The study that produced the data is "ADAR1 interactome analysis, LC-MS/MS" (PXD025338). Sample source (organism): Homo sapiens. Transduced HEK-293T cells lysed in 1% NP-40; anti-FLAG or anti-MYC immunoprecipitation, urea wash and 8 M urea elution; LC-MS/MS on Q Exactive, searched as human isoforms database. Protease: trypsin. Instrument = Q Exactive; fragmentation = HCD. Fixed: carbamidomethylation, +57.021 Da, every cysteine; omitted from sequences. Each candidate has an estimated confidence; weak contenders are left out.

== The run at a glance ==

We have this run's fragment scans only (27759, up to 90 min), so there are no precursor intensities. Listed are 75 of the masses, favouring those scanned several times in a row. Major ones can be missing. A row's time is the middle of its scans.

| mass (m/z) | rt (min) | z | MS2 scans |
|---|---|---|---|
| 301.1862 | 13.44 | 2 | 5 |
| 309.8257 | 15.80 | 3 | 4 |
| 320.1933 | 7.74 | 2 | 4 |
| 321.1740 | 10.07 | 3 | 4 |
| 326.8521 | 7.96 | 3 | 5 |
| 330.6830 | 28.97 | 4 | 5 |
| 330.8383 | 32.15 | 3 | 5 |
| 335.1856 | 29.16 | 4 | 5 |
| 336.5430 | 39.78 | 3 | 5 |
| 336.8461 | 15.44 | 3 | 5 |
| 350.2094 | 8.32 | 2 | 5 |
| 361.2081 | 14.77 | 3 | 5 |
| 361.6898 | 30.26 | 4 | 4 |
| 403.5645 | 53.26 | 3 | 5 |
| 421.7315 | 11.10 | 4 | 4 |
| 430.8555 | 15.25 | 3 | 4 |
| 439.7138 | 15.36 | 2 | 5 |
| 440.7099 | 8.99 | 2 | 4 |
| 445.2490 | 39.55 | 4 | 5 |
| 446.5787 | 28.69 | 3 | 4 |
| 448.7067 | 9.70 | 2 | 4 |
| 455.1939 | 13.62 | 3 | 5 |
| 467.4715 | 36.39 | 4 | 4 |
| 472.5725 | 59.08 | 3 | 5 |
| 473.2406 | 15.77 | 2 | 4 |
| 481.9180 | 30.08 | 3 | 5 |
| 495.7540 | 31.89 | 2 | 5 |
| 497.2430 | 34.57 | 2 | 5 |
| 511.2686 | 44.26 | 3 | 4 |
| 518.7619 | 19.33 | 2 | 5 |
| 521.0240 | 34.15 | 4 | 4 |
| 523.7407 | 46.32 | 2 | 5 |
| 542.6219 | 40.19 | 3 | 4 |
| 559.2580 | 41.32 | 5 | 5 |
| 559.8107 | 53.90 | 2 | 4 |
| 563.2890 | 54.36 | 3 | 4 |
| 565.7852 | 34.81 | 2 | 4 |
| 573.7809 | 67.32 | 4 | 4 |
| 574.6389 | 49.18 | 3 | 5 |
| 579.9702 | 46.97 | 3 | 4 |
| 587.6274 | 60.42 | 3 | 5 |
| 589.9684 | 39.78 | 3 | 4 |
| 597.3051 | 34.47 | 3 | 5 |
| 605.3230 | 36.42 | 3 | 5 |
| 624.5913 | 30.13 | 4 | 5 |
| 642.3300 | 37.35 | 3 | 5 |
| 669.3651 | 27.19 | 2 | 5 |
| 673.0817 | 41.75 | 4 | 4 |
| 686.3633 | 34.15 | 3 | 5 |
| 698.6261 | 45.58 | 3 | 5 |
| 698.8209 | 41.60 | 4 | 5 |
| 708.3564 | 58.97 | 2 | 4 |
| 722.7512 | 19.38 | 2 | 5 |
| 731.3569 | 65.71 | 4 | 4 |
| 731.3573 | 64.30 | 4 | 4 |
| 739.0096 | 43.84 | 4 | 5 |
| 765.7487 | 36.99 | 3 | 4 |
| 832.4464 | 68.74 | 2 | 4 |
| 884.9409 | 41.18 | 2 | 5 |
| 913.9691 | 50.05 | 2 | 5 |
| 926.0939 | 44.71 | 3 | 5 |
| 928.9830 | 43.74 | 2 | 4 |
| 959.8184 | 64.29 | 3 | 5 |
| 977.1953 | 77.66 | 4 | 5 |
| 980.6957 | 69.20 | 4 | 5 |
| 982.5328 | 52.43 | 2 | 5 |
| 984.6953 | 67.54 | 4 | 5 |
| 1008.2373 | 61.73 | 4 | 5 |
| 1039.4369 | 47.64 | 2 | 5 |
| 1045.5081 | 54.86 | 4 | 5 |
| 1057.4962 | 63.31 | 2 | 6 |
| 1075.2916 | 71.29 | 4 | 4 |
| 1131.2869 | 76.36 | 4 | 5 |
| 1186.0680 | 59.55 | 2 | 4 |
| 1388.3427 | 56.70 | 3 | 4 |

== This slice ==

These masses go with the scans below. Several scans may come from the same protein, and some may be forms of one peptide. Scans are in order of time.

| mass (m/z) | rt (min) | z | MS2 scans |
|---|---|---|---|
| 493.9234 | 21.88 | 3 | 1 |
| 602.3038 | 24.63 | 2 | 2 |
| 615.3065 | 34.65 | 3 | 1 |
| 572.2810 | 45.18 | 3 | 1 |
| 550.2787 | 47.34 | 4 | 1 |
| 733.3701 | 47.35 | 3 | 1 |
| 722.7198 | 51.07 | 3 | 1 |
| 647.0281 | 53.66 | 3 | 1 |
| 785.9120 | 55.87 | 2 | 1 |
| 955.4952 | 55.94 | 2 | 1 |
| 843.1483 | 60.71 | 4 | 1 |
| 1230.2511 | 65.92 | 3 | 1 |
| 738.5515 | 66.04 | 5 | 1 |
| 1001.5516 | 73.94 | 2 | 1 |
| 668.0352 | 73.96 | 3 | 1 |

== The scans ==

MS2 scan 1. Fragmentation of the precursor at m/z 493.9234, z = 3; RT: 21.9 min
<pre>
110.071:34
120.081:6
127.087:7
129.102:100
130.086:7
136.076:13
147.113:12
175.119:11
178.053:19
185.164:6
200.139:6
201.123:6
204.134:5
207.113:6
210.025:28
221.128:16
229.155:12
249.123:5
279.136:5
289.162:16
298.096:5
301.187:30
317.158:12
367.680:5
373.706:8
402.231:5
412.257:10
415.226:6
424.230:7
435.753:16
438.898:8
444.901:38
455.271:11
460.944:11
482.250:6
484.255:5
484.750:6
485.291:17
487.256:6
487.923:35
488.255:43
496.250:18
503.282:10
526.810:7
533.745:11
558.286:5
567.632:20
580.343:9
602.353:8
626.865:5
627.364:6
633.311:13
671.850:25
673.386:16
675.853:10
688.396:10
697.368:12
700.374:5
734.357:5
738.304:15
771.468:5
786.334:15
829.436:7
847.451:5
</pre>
Peptide call: HGRPGIGATHSSRF
Probability correct: 75%
From: Small ribosomal subunit protein uS19 (RPS15, P62841), if the peptide is right
Ions assigned:
<pre>
110.071:34 imm H
120.081:6 imm F
127.087:7 none
129.102:100 none
130.086:7 none
136.076:13 none
147.113:12 none
175.119:11 none
178.053:19 none
185.164:6 none
200.139:6 none
201.123:6 none
204.134:5 none
207.113:6 none
210.025:28 none
221.128:16 none
229.155:12 none
249.123:5 none
279.136:5 none
289.162:16 none
298.096:5 none
301.187:30 none
317.158:12 y5^2
367.680:5 y6^2
373.706:8 b8^2
402.231:5 none
412.257:10 none
415.226:6 b9-18^2
424.230:7 b9^2
435.753:16 none
438.898:8 none
444.901:38 none
455.271:11 none
460.944:11 none
482.250:6 none
484.255:5 none
484.750:6 none
485.291:17 none
487.256:6 b5-18
487.923:35 parent-18^3
488.255:43 y9^2
496.250:18 y4
503.282:10 none
526.810:7 none
533.745:11 none
558.286:5 none
567.632:20 none
580.343:9 none
602.353:8 none
626.865:5 none
627.364:6 none
633.311:13 y5
671.850:25 y13^2
673.386:16 none
675.853:10 none
688.396:10 none
697.368:12 none
700.374:5 none
734.357:5 y6
738.304:15 none
771.468:5 none
786.334:15 none
829.436:7 b9-18
847.451:5 b9
</pre>

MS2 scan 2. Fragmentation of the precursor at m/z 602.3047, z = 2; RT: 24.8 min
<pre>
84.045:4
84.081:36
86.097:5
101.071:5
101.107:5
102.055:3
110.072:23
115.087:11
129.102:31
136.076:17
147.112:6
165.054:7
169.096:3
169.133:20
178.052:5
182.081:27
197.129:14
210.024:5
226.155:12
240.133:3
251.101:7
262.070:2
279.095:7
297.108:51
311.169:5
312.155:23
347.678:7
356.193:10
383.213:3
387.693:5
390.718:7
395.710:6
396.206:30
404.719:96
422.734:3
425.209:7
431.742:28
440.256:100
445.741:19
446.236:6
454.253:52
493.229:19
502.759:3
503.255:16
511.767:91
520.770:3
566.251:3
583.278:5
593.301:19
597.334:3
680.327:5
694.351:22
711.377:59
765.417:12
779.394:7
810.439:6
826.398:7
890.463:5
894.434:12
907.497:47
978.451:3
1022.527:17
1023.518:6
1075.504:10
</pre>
Peptide call: KPKNENPVDY
Probability correct: 99%
From: Interleukin enhancer-binding factor 3 (ILF3, Q12906)
Ions assigned:
<pre>
84.045:4 imm E-18
84.081:36 imm K-17
86.097:5 none
101.071:5 none
101.107:5 a1
102.055:3 imm E
110.072:23 none
115.087:11 none
129.102:31 none
136.076:17 imm Y
147.112:6 none
165.054:7 none
169.096:3 none
169.133:20 internal-PV-28
178.052:5 none
182.081:27 y1
197.129:14 internal-PV
210.024:5 none
226.155:12 b2
240.133:3 none
251.101:7 none
262.070:2 none
279.095:7 y2-18
297.108:51 y2
311.169:5 internal-NPV
312.155:23 internal-PVD
347.678:7 b6-17^2
356.193:10 b6^2
383.213:3 none
387.693:5 none
390.718:7 none
395.710:6 b7-18^2
396.206:30 b7-17^2
404.719:96 b7^2
422.734:3 none
425.209:7 none
431.742:28 none
440.256:100 none
445.741:19 b8-17^2
446.236:6 none
454.253:52 b8^2
493.229:19 y4
502.759:3 b9-18^2
503.255:16 b9-17^2
511.767:91 b9^2
520.770:3 none
566.251:3 none
583.278:5 none
593.301:19 parent-18^2
597.334:3 b5
680.327:5 none
694.351:22 b6-17
711.377:59 b6
765.417:12 none
779.394:7 none
810.439:6 none
826.398:7 none
890.463:5 none
894.434:12 none
907.497:47 b8
978.451:3 y8
1022.527:17 b9
1023.518:6 none
1075.504:10 y9
</pre>

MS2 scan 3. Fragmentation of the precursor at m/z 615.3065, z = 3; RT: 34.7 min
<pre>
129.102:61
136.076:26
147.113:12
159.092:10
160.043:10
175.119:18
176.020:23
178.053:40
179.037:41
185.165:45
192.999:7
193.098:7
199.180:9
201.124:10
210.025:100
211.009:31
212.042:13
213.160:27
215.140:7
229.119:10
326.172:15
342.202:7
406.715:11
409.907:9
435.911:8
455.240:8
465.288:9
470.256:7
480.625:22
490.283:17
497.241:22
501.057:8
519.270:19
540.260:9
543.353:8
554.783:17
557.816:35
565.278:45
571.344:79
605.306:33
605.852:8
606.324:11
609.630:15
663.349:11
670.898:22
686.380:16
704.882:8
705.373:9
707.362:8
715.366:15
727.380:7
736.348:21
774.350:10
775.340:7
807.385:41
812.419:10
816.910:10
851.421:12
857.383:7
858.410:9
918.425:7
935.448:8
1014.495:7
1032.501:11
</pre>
Peptide call: KEEKAEPPQAMN[Deamidated]ALMR
Probability correct: 99%
From: Interleukin enhancer-binding factor 3 (ILF3, Q12906)
Ions assigned:
<pre>
129.102:61 none
136.076:26 none
147.113:12 none
159.092:10 none
160.043:10 none
175.119:18 y1
176.020:23 none
178.053:40 none
179.037:41 none
185.165:45 none
192.999:7 none
193.098:7 none
199.180:9 none
201.124:10 none
210.025:100 none
211.009:31 none
212.042:13 none
213.160:27 none
215.140:7 none
229.119:10 none
326.172:15 none
342.202:7 none
406.715:11 b7^2
409.907:9 none
435.911:8 none
455.240:8 b8^2
465.288:9 none
470.256:7 none
480.625:22 none
490.283:17 y4
497.241:22 none
501.057:8 none
519.270:19 b9^2
540.260:9 none
543.353:8 none
554.783:17 b10^2
557.816:35 none
565.278:45 y10^2
571.344:79 none
605.306:33 y5
605.852:8 none
606.324:11 none
609.630:15 parent-17^3
663.349:11 none
670.898:22 none
686.380:16 none
704.882:8 none
705.373:9 none
707.362:8 none
715.366:15 b6
727.380:7 none
736.348:21 y6
774.350:10 none
775.340:7 none
807.385:41 y7
812.419:10 b7
816.910:10 none
851.421:12 none
857.383:7 none
858.410:9 y15^2
918.425:7 y8-17
935.448:8 y8
1014.495:7 none
1032.501:11 y9
</pre>

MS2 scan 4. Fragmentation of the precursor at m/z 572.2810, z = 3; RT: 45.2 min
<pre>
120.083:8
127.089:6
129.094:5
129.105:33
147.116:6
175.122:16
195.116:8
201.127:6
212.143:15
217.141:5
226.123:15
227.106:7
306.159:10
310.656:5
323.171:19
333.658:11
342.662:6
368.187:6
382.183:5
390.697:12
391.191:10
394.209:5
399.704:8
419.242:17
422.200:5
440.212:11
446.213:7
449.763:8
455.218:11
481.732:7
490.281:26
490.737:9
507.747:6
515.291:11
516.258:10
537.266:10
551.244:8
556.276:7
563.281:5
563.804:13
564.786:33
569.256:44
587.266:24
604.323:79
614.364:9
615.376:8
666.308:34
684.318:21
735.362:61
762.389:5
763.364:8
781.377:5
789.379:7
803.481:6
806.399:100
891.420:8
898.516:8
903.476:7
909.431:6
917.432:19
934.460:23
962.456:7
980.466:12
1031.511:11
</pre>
Peptide call: EEKAEPPQAMNALMR
Probability correct: 99%
From: Interleukin enhancer-binding factor 3 (ILF3, Q12906)
Ions assigned:
<pre>
120.083:8 none
127.089:6 none
129.094:5 none
129.105:33 none
147.116:6 none
175.122:16 none
195.116:8 none
201.127:6 none
212.143:15 none
217.141:5 none
226.123:15 none
227.106:7 none
306.159:10 y2
310.656:5 none
323.171:19 internal-PPQ
333.658:11 b6-18^2
342.662:6 b6^2
368.187:6 y6^2
382.183:5 b7-18^2
390.697:12 none
391.191:10 b7^2
394.209:5 internal-PPQA
399.704:8 none
419.242:17 y3
422.200:5 none
440.212:11 b4-18
446.213:7 b8-18^2
449.763:8 none
455.218:11 b8^2
481.732:7 b9-18^2
490.281:26 y4
490.737:9 b9^2
507.747:6 y9-17^2
515.291:11 none
516.258:10 y9^2
537.266:10 none
551.244:8 none
556.276:7 y10-17^2
563.281:5 none
563.804:13 none
564.786:33 y10^2
569.256:44 b5-18
587.266:24 b5
604.323:79 y5
614.364:9 none
615.376:8 none
666.308:34 b6-18
684.318:21 b6
735.362:61 y6
762.389:5 none
763.364:8 b7-18
781.377:5 b7
789.379:7 y7-17
803.481:6 none
806.399:100 y7
891.420:8 b8-18
898.516:8 none
903.476:7 none
909.431:6 b8
917.432:19 y8-17
934.460:23 y8
962.456:7 b9-18
980.466:12 b9
1031.511:11 y9
</pre>

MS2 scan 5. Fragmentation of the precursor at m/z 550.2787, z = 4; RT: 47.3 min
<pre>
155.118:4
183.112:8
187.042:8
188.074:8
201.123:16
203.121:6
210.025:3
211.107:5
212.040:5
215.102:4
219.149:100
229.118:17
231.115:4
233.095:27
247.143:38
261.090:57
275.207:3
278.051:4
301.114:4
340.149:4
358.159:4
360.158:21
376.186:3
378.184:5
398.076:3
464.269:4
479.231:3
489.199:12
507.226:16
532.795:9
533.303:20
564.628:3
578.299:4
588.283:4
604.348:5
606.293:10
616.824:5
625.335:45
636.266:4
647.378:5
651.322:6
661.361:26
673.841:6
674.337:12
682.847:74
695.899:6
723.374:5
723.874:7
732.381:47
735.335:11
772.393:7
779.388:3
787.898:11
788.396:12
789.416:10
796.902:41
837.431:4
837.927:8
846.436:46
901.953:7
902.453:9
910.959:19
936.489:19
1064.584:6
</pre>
Peptide call: FVMEVEVDGQKFQGAGSNKK
Probability correct: 99%
From: Interleukin enhancer-binding factor 3 (ILF3, Q12906)
Ions assigned:
<pre>
155.118:4 none
183.112:8 none
187.042:8 none
188.074:8 none
201.123:16 internal-EV-28
203.121:6 internal-VM-28
210.025:3 none
211.107:5 internal-EV-18
212.040:5 none
215.102:4 internal-VD
219.149:100 a2
229.118:17 internal-EV
231.115:4 internal-VM
233.095:27 internal-ME-28
247.143:38 b2
261.090:57 internal-ME
275.207:3 y2
278.051:4 none
301.114:4 internal-DGQ
340.149:4 internal-EVE-18
358.159:4 internal-EVE
360.158:21 internal-VME
376.186:3 none
378.184:5 b3
398.076:3 none
464.269:4 none
479.231:3 a4
489.199:12 internal-MEVE
507.226:16 b4
532.795:9 y10^2
533.303:20 y5
564.628:3 y16^3
578.299:4 a5
588.283:4 b5-18
604.348:5 none
606.293:10 b5
616.824:5 y12-17^2
625.335:45 y12^2
636.266:4 none
647.378:5 none
651.322:6 y18^3
661.361:26 y7
673.841:6 y13-18^2
674.337:12 y13-17^2
682.847:74 y13^2
695.899:6 none
723.374:5 y14-18^2
723.874:7 y14-17^2
732.381:47 y14^2
735.335:11 b6
772.393:7 y8-17
779.388:3 none
787.898:11 y15-18^2
788.396:12 y15-17^2
789.416:10 y8
796.902:41 y15^2
837.431:4 y16-18^2
837.927:8 y16-17^2
846.436:46 y16^2
901.953:7 y17-18^2
902.453:9 y17-17^2
910.959:19 y17^2
936.489:19 y9
1064.584:6 y10
</pre>

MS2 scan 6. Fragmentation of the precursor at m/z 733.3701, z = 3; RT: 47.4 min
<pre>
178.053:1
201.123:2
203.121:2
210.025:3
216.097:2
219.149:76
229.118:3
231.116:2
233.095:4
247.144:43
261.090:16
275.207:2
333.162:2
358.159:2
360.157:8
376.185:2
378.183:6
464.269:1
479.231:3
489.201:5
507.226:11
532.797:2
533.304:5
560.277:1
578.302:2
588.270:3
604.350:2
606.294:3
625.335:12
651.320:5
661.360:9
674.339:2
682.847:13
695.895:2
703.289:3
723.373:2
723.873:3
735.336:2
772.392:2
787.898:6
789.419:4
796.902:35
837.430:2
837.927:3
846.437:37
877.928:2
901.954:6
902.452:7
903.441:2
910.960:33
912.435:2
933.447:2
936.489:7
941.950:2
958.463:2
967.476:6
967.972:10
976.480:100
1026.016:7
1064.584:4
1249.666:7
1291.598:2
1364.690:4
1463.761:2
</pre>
Same neutral mass as scan 5, in a different charge state and at about the same time. The peaks in common include scan 5's y10, y10^2, y12^2, y13^2, y15^2, y16^2, y17^2 and y18^3.
Peptide call: FVMEVEVDGQKFQGAGSNKK
Probability correct: 99%
From: Interleukin enhancer-binding factor 3 (ILF3, Q12906)
Ions assigned:
<pre>
178.053:1 none
201.123:2 internal-EV-28
203.121:2 internal-VM-28
210.025:3 none
216.097:2 internal-AGS
219.149:76 a2
229.118:3 internal-EV
231.116:2 internal-VM
233.095:4 internal-ME-28
247.144:43 b2
261.090:16 internal-ME
275.207:2 y2
333.162:2 none
358.159:2 internal-EVE
360.157:8 internal-VME
376.185:2 none
378.183:6 b3
464.269:1 none
479.231:3 a4
489.201:5 internal-MEVE
507.226:11 b4
532.797:2 y10^2
533.304:5 y5
560.277:1 none
578.302:2 a5
588.270:3 none
604.350:2 none
606.294:3 b5
625.335:12 y12^2
651.320:5 y18^3
661.360:9 y7
674.339:2 y13-17^2
682.847:13 y13^2
695.895:2 none
703.289:3 none
723.373:2 y14-18^2
723.873:3 y14-17^2
735.336:2 b6
772.392:2 y8-17
787.898:6 y15-18^2
789.419:4 y8
796.902:35 y15^2
837.430:2 y16-18^2
837.927:3 y16-17^2
846.437:37 y16^2
877.928:2 none
901.954:6 y17-18^2
902.452:7 y17-17^2
903.441:2 none
910.960:33 y17^2
912.435:2 none
933.447:2 none
936.489:7 y9
941.950:2 none
958.463:2 none
967.476:6 y18-18^2
967.972:10 y18-17^2
976.480:100 y18^2
1026.016:7 y19^2
1064.584:4 y10
1249.666:7 y12
1291.598:2 none
1364.690:4 y13
1463.761:2 y14
</pre>

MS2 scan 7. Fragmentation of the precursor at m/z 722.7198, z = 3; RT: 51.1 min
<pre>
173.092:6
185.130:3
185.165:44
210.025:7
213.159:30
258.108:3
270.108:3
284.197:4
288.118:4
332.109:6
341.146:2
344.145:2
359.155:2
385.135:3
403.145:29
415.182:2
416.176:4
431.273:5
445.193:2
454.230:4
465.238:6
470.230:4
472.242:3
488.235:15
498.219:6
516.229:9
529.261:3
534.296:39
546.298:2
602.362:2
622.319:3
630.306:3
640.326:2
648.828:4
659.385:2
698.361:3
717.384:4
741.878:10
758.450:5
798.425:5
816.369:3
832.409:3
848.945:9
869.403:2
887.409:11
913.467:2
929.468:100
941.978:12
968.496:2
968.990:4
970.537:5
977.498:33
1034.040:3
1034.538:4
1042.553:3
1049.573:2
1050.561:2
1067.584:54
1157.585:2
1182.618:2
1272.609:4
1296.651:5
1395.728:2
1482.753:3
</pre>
Peptide call: VLAGETLSVNDPPDVLDRQK
Probability correct: 99%
From: Interleukin enhancer-binding factor 3 (ILF3, Q12906)
Ions assigned:
<pre>
173.092:6 none
185.130:3 internal-LA
185.165:44 a2
210.025:7 none
213.159:30 b2
258.108:3 internal-AGE
270.108:3 internal-GET-18
284.197:4 b3
288.118:4 internal-GET
332.109:6 none
341.146:2 none
344.145:2 none
359.155:2 internal-AGET
385.135:3 none
403.145:29 none
415.182:2 none
416.176:4 internal-SVND
431.273:5 y3
445.193:2 none
454.230:4 none
465.238:6 none
470.230:4 none
472.242:3 none
488.235:15 none
498.219:6 none
516.229:9 none
529.261:3 none
534.296:39 y9^2
546.298:2 y4
602.362:2 none
622.319:3 none
630.306:3 none
640.326:2 none
648.828:4 y11^2
659.385:2 y5
698.361:3 y12^2
717.384:4 none
741.878:10 y13^2
758.450:5 y6
798.425:5 y14^2
816.369:3 none
832.409:3 none
848.945:9 y15^2
869.403:2 none
887.409:11 none
913.467:2 y16^2
929.468:100 none
941.978:12 y17^2
968.496:2 y18-18^2
968.990:4 y18-17^2
970.537:5 y8
977.498:33 y18^2
1034.040:3 y19^2
1034.538:4 y19^2 iso1
1042.553:3 none
1049.573:2 y9-18
1050.561:2 y9-17
1067.584:54 y9
1157.585:2 none
1182.618:2 y10
1272.609:4 none
1296.651:5 y11
1395.728:2 y12
1482.753:3 y13
</pre>

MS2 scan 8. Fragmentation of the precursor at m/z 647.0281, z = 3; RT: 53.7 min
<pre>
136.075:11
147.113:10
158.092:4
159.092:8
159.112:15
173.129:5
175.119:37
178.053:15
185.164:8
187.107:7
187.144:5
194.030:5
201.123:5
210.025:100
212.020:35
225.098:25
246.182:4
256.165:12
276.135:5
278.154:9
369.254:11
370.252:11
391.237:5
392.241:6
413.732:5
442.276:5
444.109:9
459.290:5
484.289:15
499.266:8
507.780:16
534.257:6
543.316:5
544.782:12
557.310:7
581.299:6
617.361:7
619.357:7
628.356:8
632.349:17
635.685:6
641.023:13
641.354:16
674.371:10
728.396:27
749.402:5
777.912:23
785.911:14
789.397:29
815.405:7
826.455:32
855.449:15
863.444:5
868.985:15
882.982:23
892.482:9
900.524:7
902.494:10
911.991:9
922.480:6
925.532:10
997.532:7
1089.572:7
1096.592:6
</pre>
Peptide call: VLRDLCTRVPTWGPLR
Probability correct: 99%
From: Interleukin enhancer-binding factor 3 (ILF3, Q12906)
Ions assigned:
<pre>
136.075:11 none
147.113:10 none
158.092:4 y1-17
159.092:8 imm W
159.112:15 none
173.129:5 none
175.119:37 y1
178.053:15 none
185.164:8 a2
187.107:7 none
187.144:5 none
194.030:5 none
201.123:5 none
210.025:100 none
212.020:35 none
225.098:25 none
246.182:4 none
256.165:12 none
276.135:5 none
278.154:9 none
369.254:11 none
370.252:11 none
391.237:5 none
392.241:6 none
413.732:5 y7^2
442.276:5 y4
444.109:9 none
459.290:5 none
484.289:15 b4
499.266:8 b8-17^2
507.780:16 b8^2
534.257:6 none
543.316:5 none
544.782:12 none
557.310:7 b9^2
581.299:6 none
617.361:7 none
619.357:7 none
628.356:8 y5
632.349:17 none
635.685:6 none
641.023:13 parent-18^3
641.354:16 parent-17^3
674.371:10 none
728.396:27 y12^2
749.402:5 b12^2
777.912:23 b13^2
785.911:14 y13^2
789.397:29 none
815.405:7 none
826.455:32 y7
855.449:15 y14-17^2
863.444:5 none
868.985:15 none
882.982:23 b15^2
892.482:9 none
900.524:7 none
902.494:10 none
911.991:9 y15-17^2
922.480:6 none
925.532:10 y8
997.532:7 b8-17
1089.572:7 none
1096.592:6 b9-17
</pre>

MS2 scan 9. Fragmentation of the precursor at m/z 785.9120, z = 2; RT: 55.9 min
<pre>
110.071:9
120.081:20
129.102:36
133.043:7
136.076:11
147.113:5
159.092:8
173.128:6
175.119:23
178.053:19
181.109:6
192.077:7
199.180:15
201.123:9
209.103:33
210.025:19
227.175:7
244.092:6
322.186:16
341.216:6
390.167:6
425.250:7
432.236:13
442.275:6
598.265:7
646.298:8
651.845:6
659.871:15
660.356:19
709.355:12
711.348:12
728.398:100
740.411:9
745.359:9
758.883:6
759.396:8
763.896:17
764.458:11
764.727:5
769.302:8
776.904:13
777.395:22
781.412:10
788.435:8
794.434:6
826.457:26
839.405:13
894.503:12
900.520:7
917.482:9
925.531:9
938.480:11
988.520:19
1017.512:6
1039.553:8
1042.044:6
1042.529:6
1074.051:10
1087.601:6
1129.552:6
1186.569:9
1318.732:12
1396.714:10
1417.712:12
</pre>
Compared with scan 8, this peptide measures about 368.25 Da lighter. Shared peaks include scan 8's y1, y4, y7, y8 and y12^2.
Peptide call: DLCTRVPTWGPLR
Probability correct: 99%
From: Interleukin enhancer-binding factor 3 (ILF3, Q12906)
Ions assigned:
<pre>
110.071:9 none
120.081:20 none
129.102:36 none
133.043:7 imm C(cam)
136.076:11 none
147.113:5 none
159.092:8 imm W
173.128:6 none
175.119:23 y1
178.053:19 none
181.109:6 none
192.077:7 none
199.180:15 none
201.123:9 a2
209.103:33 none
210.025:19 none
227.175:7 none
244.092:6 none
322.186:16 none
341.216:6 none
390.167:6 none
425.250:7 y4-17
432.236:13 none
442.275:6 y4
598.265:7 none
646.298:8 b5
651.845:6 none
659.871:15 none
660.356:19 none
709.355:12 none
711.348:12 none
728.398:100 y12^2
740.411:9 none
745.359:9 b6
758.883:6 none
759.396:8 none
763.896:17 none
764.458:11 none
764.727:5 none
769.302:8 none
776.904:13 parent-18^2
777.395:22 parent-17^2
781.412:10 none
788.435:8 none
794.434:6 none
826.457:26 y7
839.405:13 none
894.503:12 none
900.520:7 none
917.482:9 none
925.531:9 y8
938.480:11 none
988.520:19 none
1017.512:6 none
1039.553:8 none
1042.044:6 none
1042.529:6 none
1074.051:10 none
1087.601:6 none
1129.552:6 b9
1186.569:9 b10
1318.732:12 none
1396.714:10 b12
1417.712:12 none
</pre>

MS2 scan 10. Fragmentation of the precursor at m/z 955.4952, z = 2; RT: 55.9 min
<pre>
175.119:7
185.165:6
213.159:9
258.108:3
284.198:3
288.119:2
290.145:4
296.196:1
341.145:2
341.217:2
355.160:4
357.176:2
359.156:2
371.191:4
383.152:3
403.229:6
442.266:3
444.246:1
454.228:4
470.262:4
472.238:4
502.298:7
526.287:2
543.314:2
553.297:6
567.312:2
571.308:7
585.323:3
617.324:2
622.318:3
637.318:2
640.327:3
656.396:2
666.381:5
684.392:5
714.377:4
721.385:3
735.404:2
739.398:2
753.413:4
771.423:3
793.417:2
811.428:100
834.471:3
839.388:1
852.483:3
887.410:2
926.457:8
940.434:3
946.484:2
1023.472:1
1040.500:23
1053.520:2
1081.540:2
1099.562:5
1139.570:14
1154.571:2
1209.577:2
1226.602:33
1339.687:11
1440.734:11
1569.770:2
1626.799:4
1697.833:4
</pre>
Against scan 7, the neutral mass is about 256.16 Da lighter. The peaks in common include that scan's b2 and b3. Moved by the same mass: scan 7's y4 to 290.15 (y2 here), y5 to 403.23 (y3 here), y6 to 502.30 (y4 here), y8 to 714.38 (y6 here), y9 to 811.43 (y7 here).
Peptide call: VLAGETLSVNDPPDVLDR
Probability correct: 99%
From: Interleukin enhancer-binding factor 3 (ILF3, Q12906)
Ions assigned:
<pre>
175.119:7 y1
185.165:6 a2
213.159:9 b2
258.108:3 internal-AGE
284.198:3 b3
288.119:2 internal-GET
290.145:4 y2
296.196:1 none
341.145:2 none
341.217:2 b4
355.160:4 none
357.176:2 none
359.156:2 internal-AGET
371.191:4 internal-LAGE
383.152:3 none
403.229:6 y3
442.266:3 a5
444.246:1 none
454.228:4 none
470.262:4 b5
472.238:4 none
502.298:7 y4
526.287:2 none
543.314:2 a6
553.297:6 b6-18
567.312:2 none
571.308:7 b6
585.323:3 none
617.324:2 y5
622.318:3 none
637.318:2 internal-PPDVLD
640.327:3 none
656.396:2 a7
666.381:5 b7-18
684.392:5 b7
714.377:4 y6
721.385:3 none
735.404:2 none
739.398:2 none
753.413:4 b8-18
771.423:3 b8
793.417:2 y7-18
811.428:100 y7
834.471:3 none
839.388:1 none
852.483:3 b9-18
887.410:2 none
926.457:8 y8
940.434:3 none
946.484:2 parent-18^2
1023.472:1 y9-17
1040.500:23 y9
1053.520:2 none
1081.540:2 none
1099.562:5 b11
1139.570:14 y10
1154.571:2 none
1209.577:2 y11-17
1226.602:33 y11
1339.687:11 y12
1440.734:11 y13
1569.770:2 y14
1626.799:4 y15
1697.833:4 y16
</pre>

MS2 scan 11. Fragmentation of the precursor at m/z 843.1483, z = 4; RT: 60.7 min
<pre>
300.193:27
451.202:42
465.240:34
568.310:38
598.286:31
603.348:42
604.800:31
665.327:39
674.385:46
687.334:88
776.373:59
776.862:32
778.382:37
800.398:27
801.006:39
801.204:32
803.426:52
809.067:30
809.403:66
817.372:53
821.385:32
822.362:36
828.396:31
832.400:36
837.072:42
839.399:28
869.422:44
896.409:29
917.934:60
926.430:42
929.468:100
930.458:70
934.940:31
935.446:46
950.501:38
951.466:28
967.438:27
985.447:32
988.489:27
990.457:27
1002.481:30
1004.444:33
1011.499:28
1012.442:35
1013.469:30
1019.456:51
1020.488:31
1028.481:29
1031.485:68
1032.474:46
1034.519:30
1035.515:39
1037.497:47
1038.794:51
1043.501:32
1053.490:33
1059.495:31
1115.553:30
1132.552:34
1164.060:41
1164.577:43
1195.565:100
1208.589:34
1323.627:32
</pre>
Peptide call: none found

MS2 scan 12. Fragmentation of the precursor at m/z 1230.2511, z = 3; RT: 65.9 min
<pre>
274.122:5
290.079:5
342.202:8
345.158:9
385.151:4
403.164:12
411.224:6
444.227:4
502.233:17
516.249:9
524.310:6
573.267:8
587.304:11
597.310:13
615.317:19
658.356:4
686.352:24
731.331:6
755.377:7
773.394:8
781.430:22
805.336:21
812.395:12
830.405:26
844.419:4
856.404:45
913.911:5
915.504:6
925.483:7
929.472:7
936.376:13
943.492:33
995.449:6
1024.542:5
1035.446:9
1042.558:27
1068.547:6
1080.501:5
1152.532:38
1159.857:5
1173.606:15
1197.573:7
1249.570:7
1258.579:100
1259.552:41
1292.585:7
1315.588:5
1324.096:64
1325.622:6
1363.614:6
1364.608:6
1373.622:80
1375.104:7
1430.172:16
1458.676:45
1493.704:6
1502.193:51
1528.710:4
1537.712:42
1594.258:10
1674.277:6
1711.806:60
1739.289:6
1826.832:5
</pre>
Peptide call: VLECLASGIVMPDGSGIYDPCEKEATDAIGHLDR
Probability correct: 99%
From: Interleukin enhancer-binding factor 3 (ILF3, Q12906)
Ions assigned:
<pre>
274.122:5 internal-CL
290.079:5 internal-EC
342.202:8 b3
345.158:9 internal-CLA
385.151:4 internal-LEC-18
403.164:12 internal-LEC
411.224:6 none
444.227:4 none
502.233:17 b4
516.249:9 internal-LECL
524.310:6 none
573.267:8 none
587.304:11 none
597.310:13 y5
615.317:19 b5
658.356:4 a6
686.352:24 b6
731.331:6 none
755.377:7 b7-18
773.394:8 b7
781.430:22 y7
805.336:21 none
812.395:12 b8-18
830.405:26 b8
844.419:4 none
856.404:45 y15^2
913.911:5 y16^2
915.504:6 none
925.483:7 b9-18
929.472:7 none
936.376:13 none
943.492:33 b9
995.449:6 y17^2
1024.542:5 b10-18
1035.446:9 none
1042.558:27 b10
1068.547:6 y10
1080.501:5 y19^2
1152.532:38 y21^2
1159.857:5 none
1173.606:15 b11
1197.573:7 y11
1249.570:7 y23-18^2
1258.579:100 y23^2
1259.552:41 none
1292.585:7 none
1315.588:5 y24-17^2
1324.096:64 y24^2
1325.622:6 none
1363.614:6 none
1364.608:6 y25-18^2
1373.622:80 y25^2
1375.104:7 none
1430.172:16 y26^2
1458.676:45 y27^2
1493.704:6 none
1502.193:51 y28^2
1528.710:4 y29-18^2
1537.712:42 y29^2
1594.258:10 y30^2
1674.277:6 y31^2
1711.806:60 y15
1739.289:6 none
1826.832:5 y16
</pre>

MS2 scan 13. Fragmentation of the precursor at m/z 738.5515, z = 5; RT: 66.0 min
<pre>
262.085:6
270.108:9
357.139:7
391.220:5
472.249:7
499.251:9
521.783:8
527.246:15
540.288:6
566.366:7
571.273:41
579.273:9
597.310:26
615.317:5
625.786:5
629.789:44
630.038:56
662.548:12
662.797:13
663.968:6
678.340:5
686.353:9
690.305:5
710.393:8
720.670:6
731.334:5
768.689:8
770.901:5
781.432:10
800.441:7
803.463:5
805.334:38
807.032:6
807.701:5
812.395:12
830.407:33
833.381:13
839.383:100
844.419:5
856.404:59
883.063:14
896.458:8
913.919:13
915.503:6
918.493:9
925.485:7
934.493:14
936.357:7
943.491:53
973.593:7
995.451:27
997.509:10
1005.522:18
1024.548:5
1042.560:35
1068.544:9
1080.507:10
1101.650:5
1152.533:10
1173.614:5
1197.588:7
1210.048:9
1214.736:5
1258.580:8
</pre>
Same neutral mass as scan 12, in a different charge state and at about the same time. The peaks in common include scan 12's y10, y11, y15^2, y16^2, y17^2, y19^2, y21^2 and y23^2.
Peptide call: VLECLASGIVMPDGSGIYDPCEKEATDAIGHLDR
Probability correct: 99%
From: Interleukin enhancer-binding factor 3 (ILF3, Q12906)
Ions assigned:
<pre>
262.085:6 none
270.108:9 internal-PDG
357.139:7 internal-PDGS
391.220:5 y7^2
472.249:7 none
499.251:9 y9^2
521.783:8 none
527.246:15 internal-PDGSGI
540.288:6 y4
566.366:7 none
571.273:41 y15^3
579.273:9 none
597.310:26 y5
615.317:5 b5
625.786:5 none
629.789:44 none
630.038:56 none
662.548:12 none
662.797:13 none
663.968:6 y17^3
678.340:5 none
686.353:9 b6
690.305:5 none
710.393:8 y6
720.670:6 y19^3
731.334:5 none
768.689:8 y21^3
770.901:5 none
781.432:10 y7
800.441:7 none
803.463:5 none
805.334:38 none
807.032:6 y22^3
807.701:5 none
812.395:12 b8-18
830.407:33 b8
833.381:13 none
839.383:100 y23^3
844.419:5 none
856.404:59 y15^2
883.063:14 y24^3
896.458:8 y8
913.919:13 y16^2
915.503:6 a9
918.493:9 none
925.485:7 b9-18
934.493:14 none
936.357:7 none
943.491:53 b9
973.593:7 none
995.451:27 y17^2
997.509:10 y9
1005.522:18 none
1024.548:5 b10-18
1042.560:35 b10
1068.544:9 y10
1080.507:10 y19^2
1101.650:5 none
1152.533:10 y21^2
1173.614:5 none
1197.588:7 y11
1210.048:9 y22^2
1214.736:5 none
1258.580:8 y23^2
</pre>

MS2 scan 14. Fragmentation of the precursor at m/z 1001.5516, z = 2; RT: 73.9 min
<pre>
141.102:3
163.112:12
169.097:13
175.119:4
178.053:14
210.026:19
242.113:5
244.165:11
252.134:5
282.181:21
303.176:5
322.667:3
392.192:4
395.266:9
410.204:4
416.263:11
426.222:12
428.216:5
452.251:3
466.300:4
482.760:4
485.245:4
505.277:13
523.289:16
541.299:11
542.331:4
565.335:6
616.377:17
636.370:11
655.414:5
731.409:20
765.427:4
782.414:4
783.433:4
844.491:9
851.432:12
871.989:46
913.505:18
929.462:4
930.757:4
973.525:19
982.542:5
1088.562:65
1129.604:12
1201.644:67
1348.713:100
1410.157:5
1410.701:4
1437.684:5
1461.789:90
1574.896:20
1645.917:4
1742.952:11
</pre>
Peptide call: ASTPAILFLDEIDSILGAR
Probability correct: 99%
From: ATPase family gene 2 protein homolog B (AFG2B, Q9BVQ7)
Ions assigned:
<pre>
141.102:3 internal-PA-28
163.112:12 none
169.097:13 internal-PA
175.119:4 y1
178.053:14 none
210.026:19 none
242.113:5 b3-18
244.165:11 none
252.134:5 none
282.181:21 internal-PAI
303.176:5 y3
322.667:3 none
392.192:4 none
395.266:9 internal-PAIL
410.204:4 b5-18
416.263:11 y4
426.222:12 none
428.216:5 b5
452.251:3 none
466.300:4 none
482.760:4 none
485.245:4 none
505.277:13 none
523.289:16 b6-18
541.299:11 b6
542.331:4 internal-PAILF
565.335:6 none
616.377:17 y6
636.370:11 b7-18
655.414:5 none
731.409:20 y7
765.427:4 none
782.414:4 none
783.433:4 b8-18
844.491:9 y8
851.432:12 none
871.989:46 y16^2
913.505:18 y17-18^2
929.462:4 none
930.757:4 none
973.525:19 y9
982.542:5 none
1088.562:65 y10
1129.604:12 none
1201.644:67 y11
1348.713:100 y12
1410.157:5 none
1410.701:4 none
1437.684:5 none
1461.789:90 y13
1574.896:20 y14
1645.917:4 y15
1742.952:11 y16
</pre>

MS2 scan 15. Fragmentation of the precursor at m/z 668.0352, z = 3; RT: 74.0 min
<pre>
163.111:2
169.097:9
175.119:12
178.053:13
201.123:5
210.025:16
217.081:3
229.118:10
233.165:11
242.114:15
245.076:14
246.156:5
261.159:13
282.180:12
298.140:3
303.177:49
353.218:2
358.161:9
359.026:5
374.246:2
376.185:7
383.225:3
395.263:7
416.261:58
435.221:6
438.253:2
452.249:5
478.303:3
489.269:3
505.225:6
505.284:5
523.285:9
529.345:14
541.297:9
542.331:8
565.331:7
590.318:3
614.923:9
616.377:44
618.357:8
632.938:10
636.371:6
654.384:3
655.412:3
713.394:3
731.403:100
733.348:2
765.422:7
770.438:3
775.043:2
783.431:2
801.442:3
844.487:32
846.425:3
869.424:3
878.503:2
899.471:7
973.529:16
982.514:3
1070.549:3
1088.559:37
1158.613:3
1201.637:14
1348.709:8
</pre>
The same neutral mass as scan 14, at another charge and at about the same time. Shared peaks include that scan's y4, y6, y7, y8, y9, y10, y11 and y12.
Peptide call: ASTPAILFLDEIDSILGAR
Probability correct: 99%
From: ATPase family gene 2 protein homolog B (AFG2B, Q9BVQ7)
Ions assigned:
<pre>
163.111:2 none
169.097:9 internal-PA
175.119:12 y1
178.053:13 none
201.123:5 internal-SI
210.025:16 none
217.081:3 internal-DE-28
229.118:10 internal-LD
233.165:11 internal-LF-28
242.114:15 b3-18
245.076:14 internal-DE
246.156:5 y2
261.159:13 internal-LF
282.180:12 internal-PAI
298.140:3 none
303.177:49 y3
353.218:2 none
358.161:9 internal-LDE
359.026:5 none
374.246:2 internal-ILF
376.185:7 internal-FLD
383.225:3 none
395.263:7 internal-PAIL
416.261:58 y4
435.221:6 none
438.253:2 none
452.249:5 none
478.303:3 none
489.269:3 internal-LFLD
505.225:6 internal-FLDE
505.284:5 none
523.285:9 b6-18
529.345:14 y5
541.297:9 b6
542.331:8 internal-PAILF
565.331:7 none
590.318:3 none
614.923:9 none
616.377:44 y6
618.357:8 none
632.938:10 none
636.371:6 b7-18
654.384:3 b7
655.412:3 internal-PAILFL
713.394:3 y7-18
731.403:100 y7
733.348:2 none
765.422:7 none
770.438:3 none
775.043:2 none
783.431:2 none
801.442:3 b8
844.487:32 y8
846.425:3 none
869.424:3 none
878.503:2 none
899.471:7 none
973.529:16 y9
982.514:3 none
1070.549:3 y10-18
1088.559:37 y10
1158.613:3 b11
1201.637:14 y11
1348.709:8 y12
</pre>

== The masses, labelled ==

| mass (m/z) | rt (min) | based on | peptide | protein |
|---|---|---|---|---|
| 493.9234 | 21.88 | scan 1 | HGRPGIGATHSSRF (uncertain) | RPS15, if the peptide is right |
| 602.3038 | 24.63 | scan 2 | KPKNENPVDY | ILF3 |
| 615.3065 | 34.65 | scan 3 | KEEKAEPPQAMN[Deamidated]ALMR | ILF3 |
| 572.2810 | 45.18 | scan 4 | EEKAEPPQAMNALMR | ILF3 |
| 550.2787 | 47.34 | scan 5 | FVMEVEVDGQKFQGAGSNKK | ILF3 |
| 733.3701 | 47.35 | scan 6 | FVMEVEVDGQKFQGAGSNKK | ILF3 |
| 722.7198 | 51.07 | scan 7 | VLAGETLSVNDPPDVLDRQK | ILF3 |
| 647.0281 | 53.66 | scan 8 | VLRDLCTRVPTWGPLR | ILF3 |
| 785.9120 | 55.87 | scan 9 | DLCTRVPTWGPLR | ILF3 |
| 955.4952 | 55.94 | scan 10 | VLAGETLSVNDPPDVLDR | ILF3 |
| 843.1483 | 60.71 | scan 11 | no label | - |
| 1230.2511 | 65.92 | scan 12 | VLECLASGIVMPDGSGIYDPCEKEATDAIGHLDR | ILF3 |
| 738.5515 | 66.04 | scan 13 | VLECLASGIVMPDGSGIYDPCEKEATDAIGHLDR | ILF3 |
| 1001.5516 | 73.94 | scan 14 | ASTPAILFLDEIDSILGAR | AFG2B |
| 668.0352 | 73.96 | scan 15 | ASTPAILFLDEIDSILGAR | AFG2B |

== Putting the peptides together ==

- Scans 2, 3, 4, 5, 6, 7, 8, 9, 10, 12 and 13: 9 peptides of Interleukin enhancer-binding factor 3 (ILF3, Q12906). These scans cover residues 183-202, 232-247, 275-308, 346-355, 393-408 and 555-574 of its 894 residues.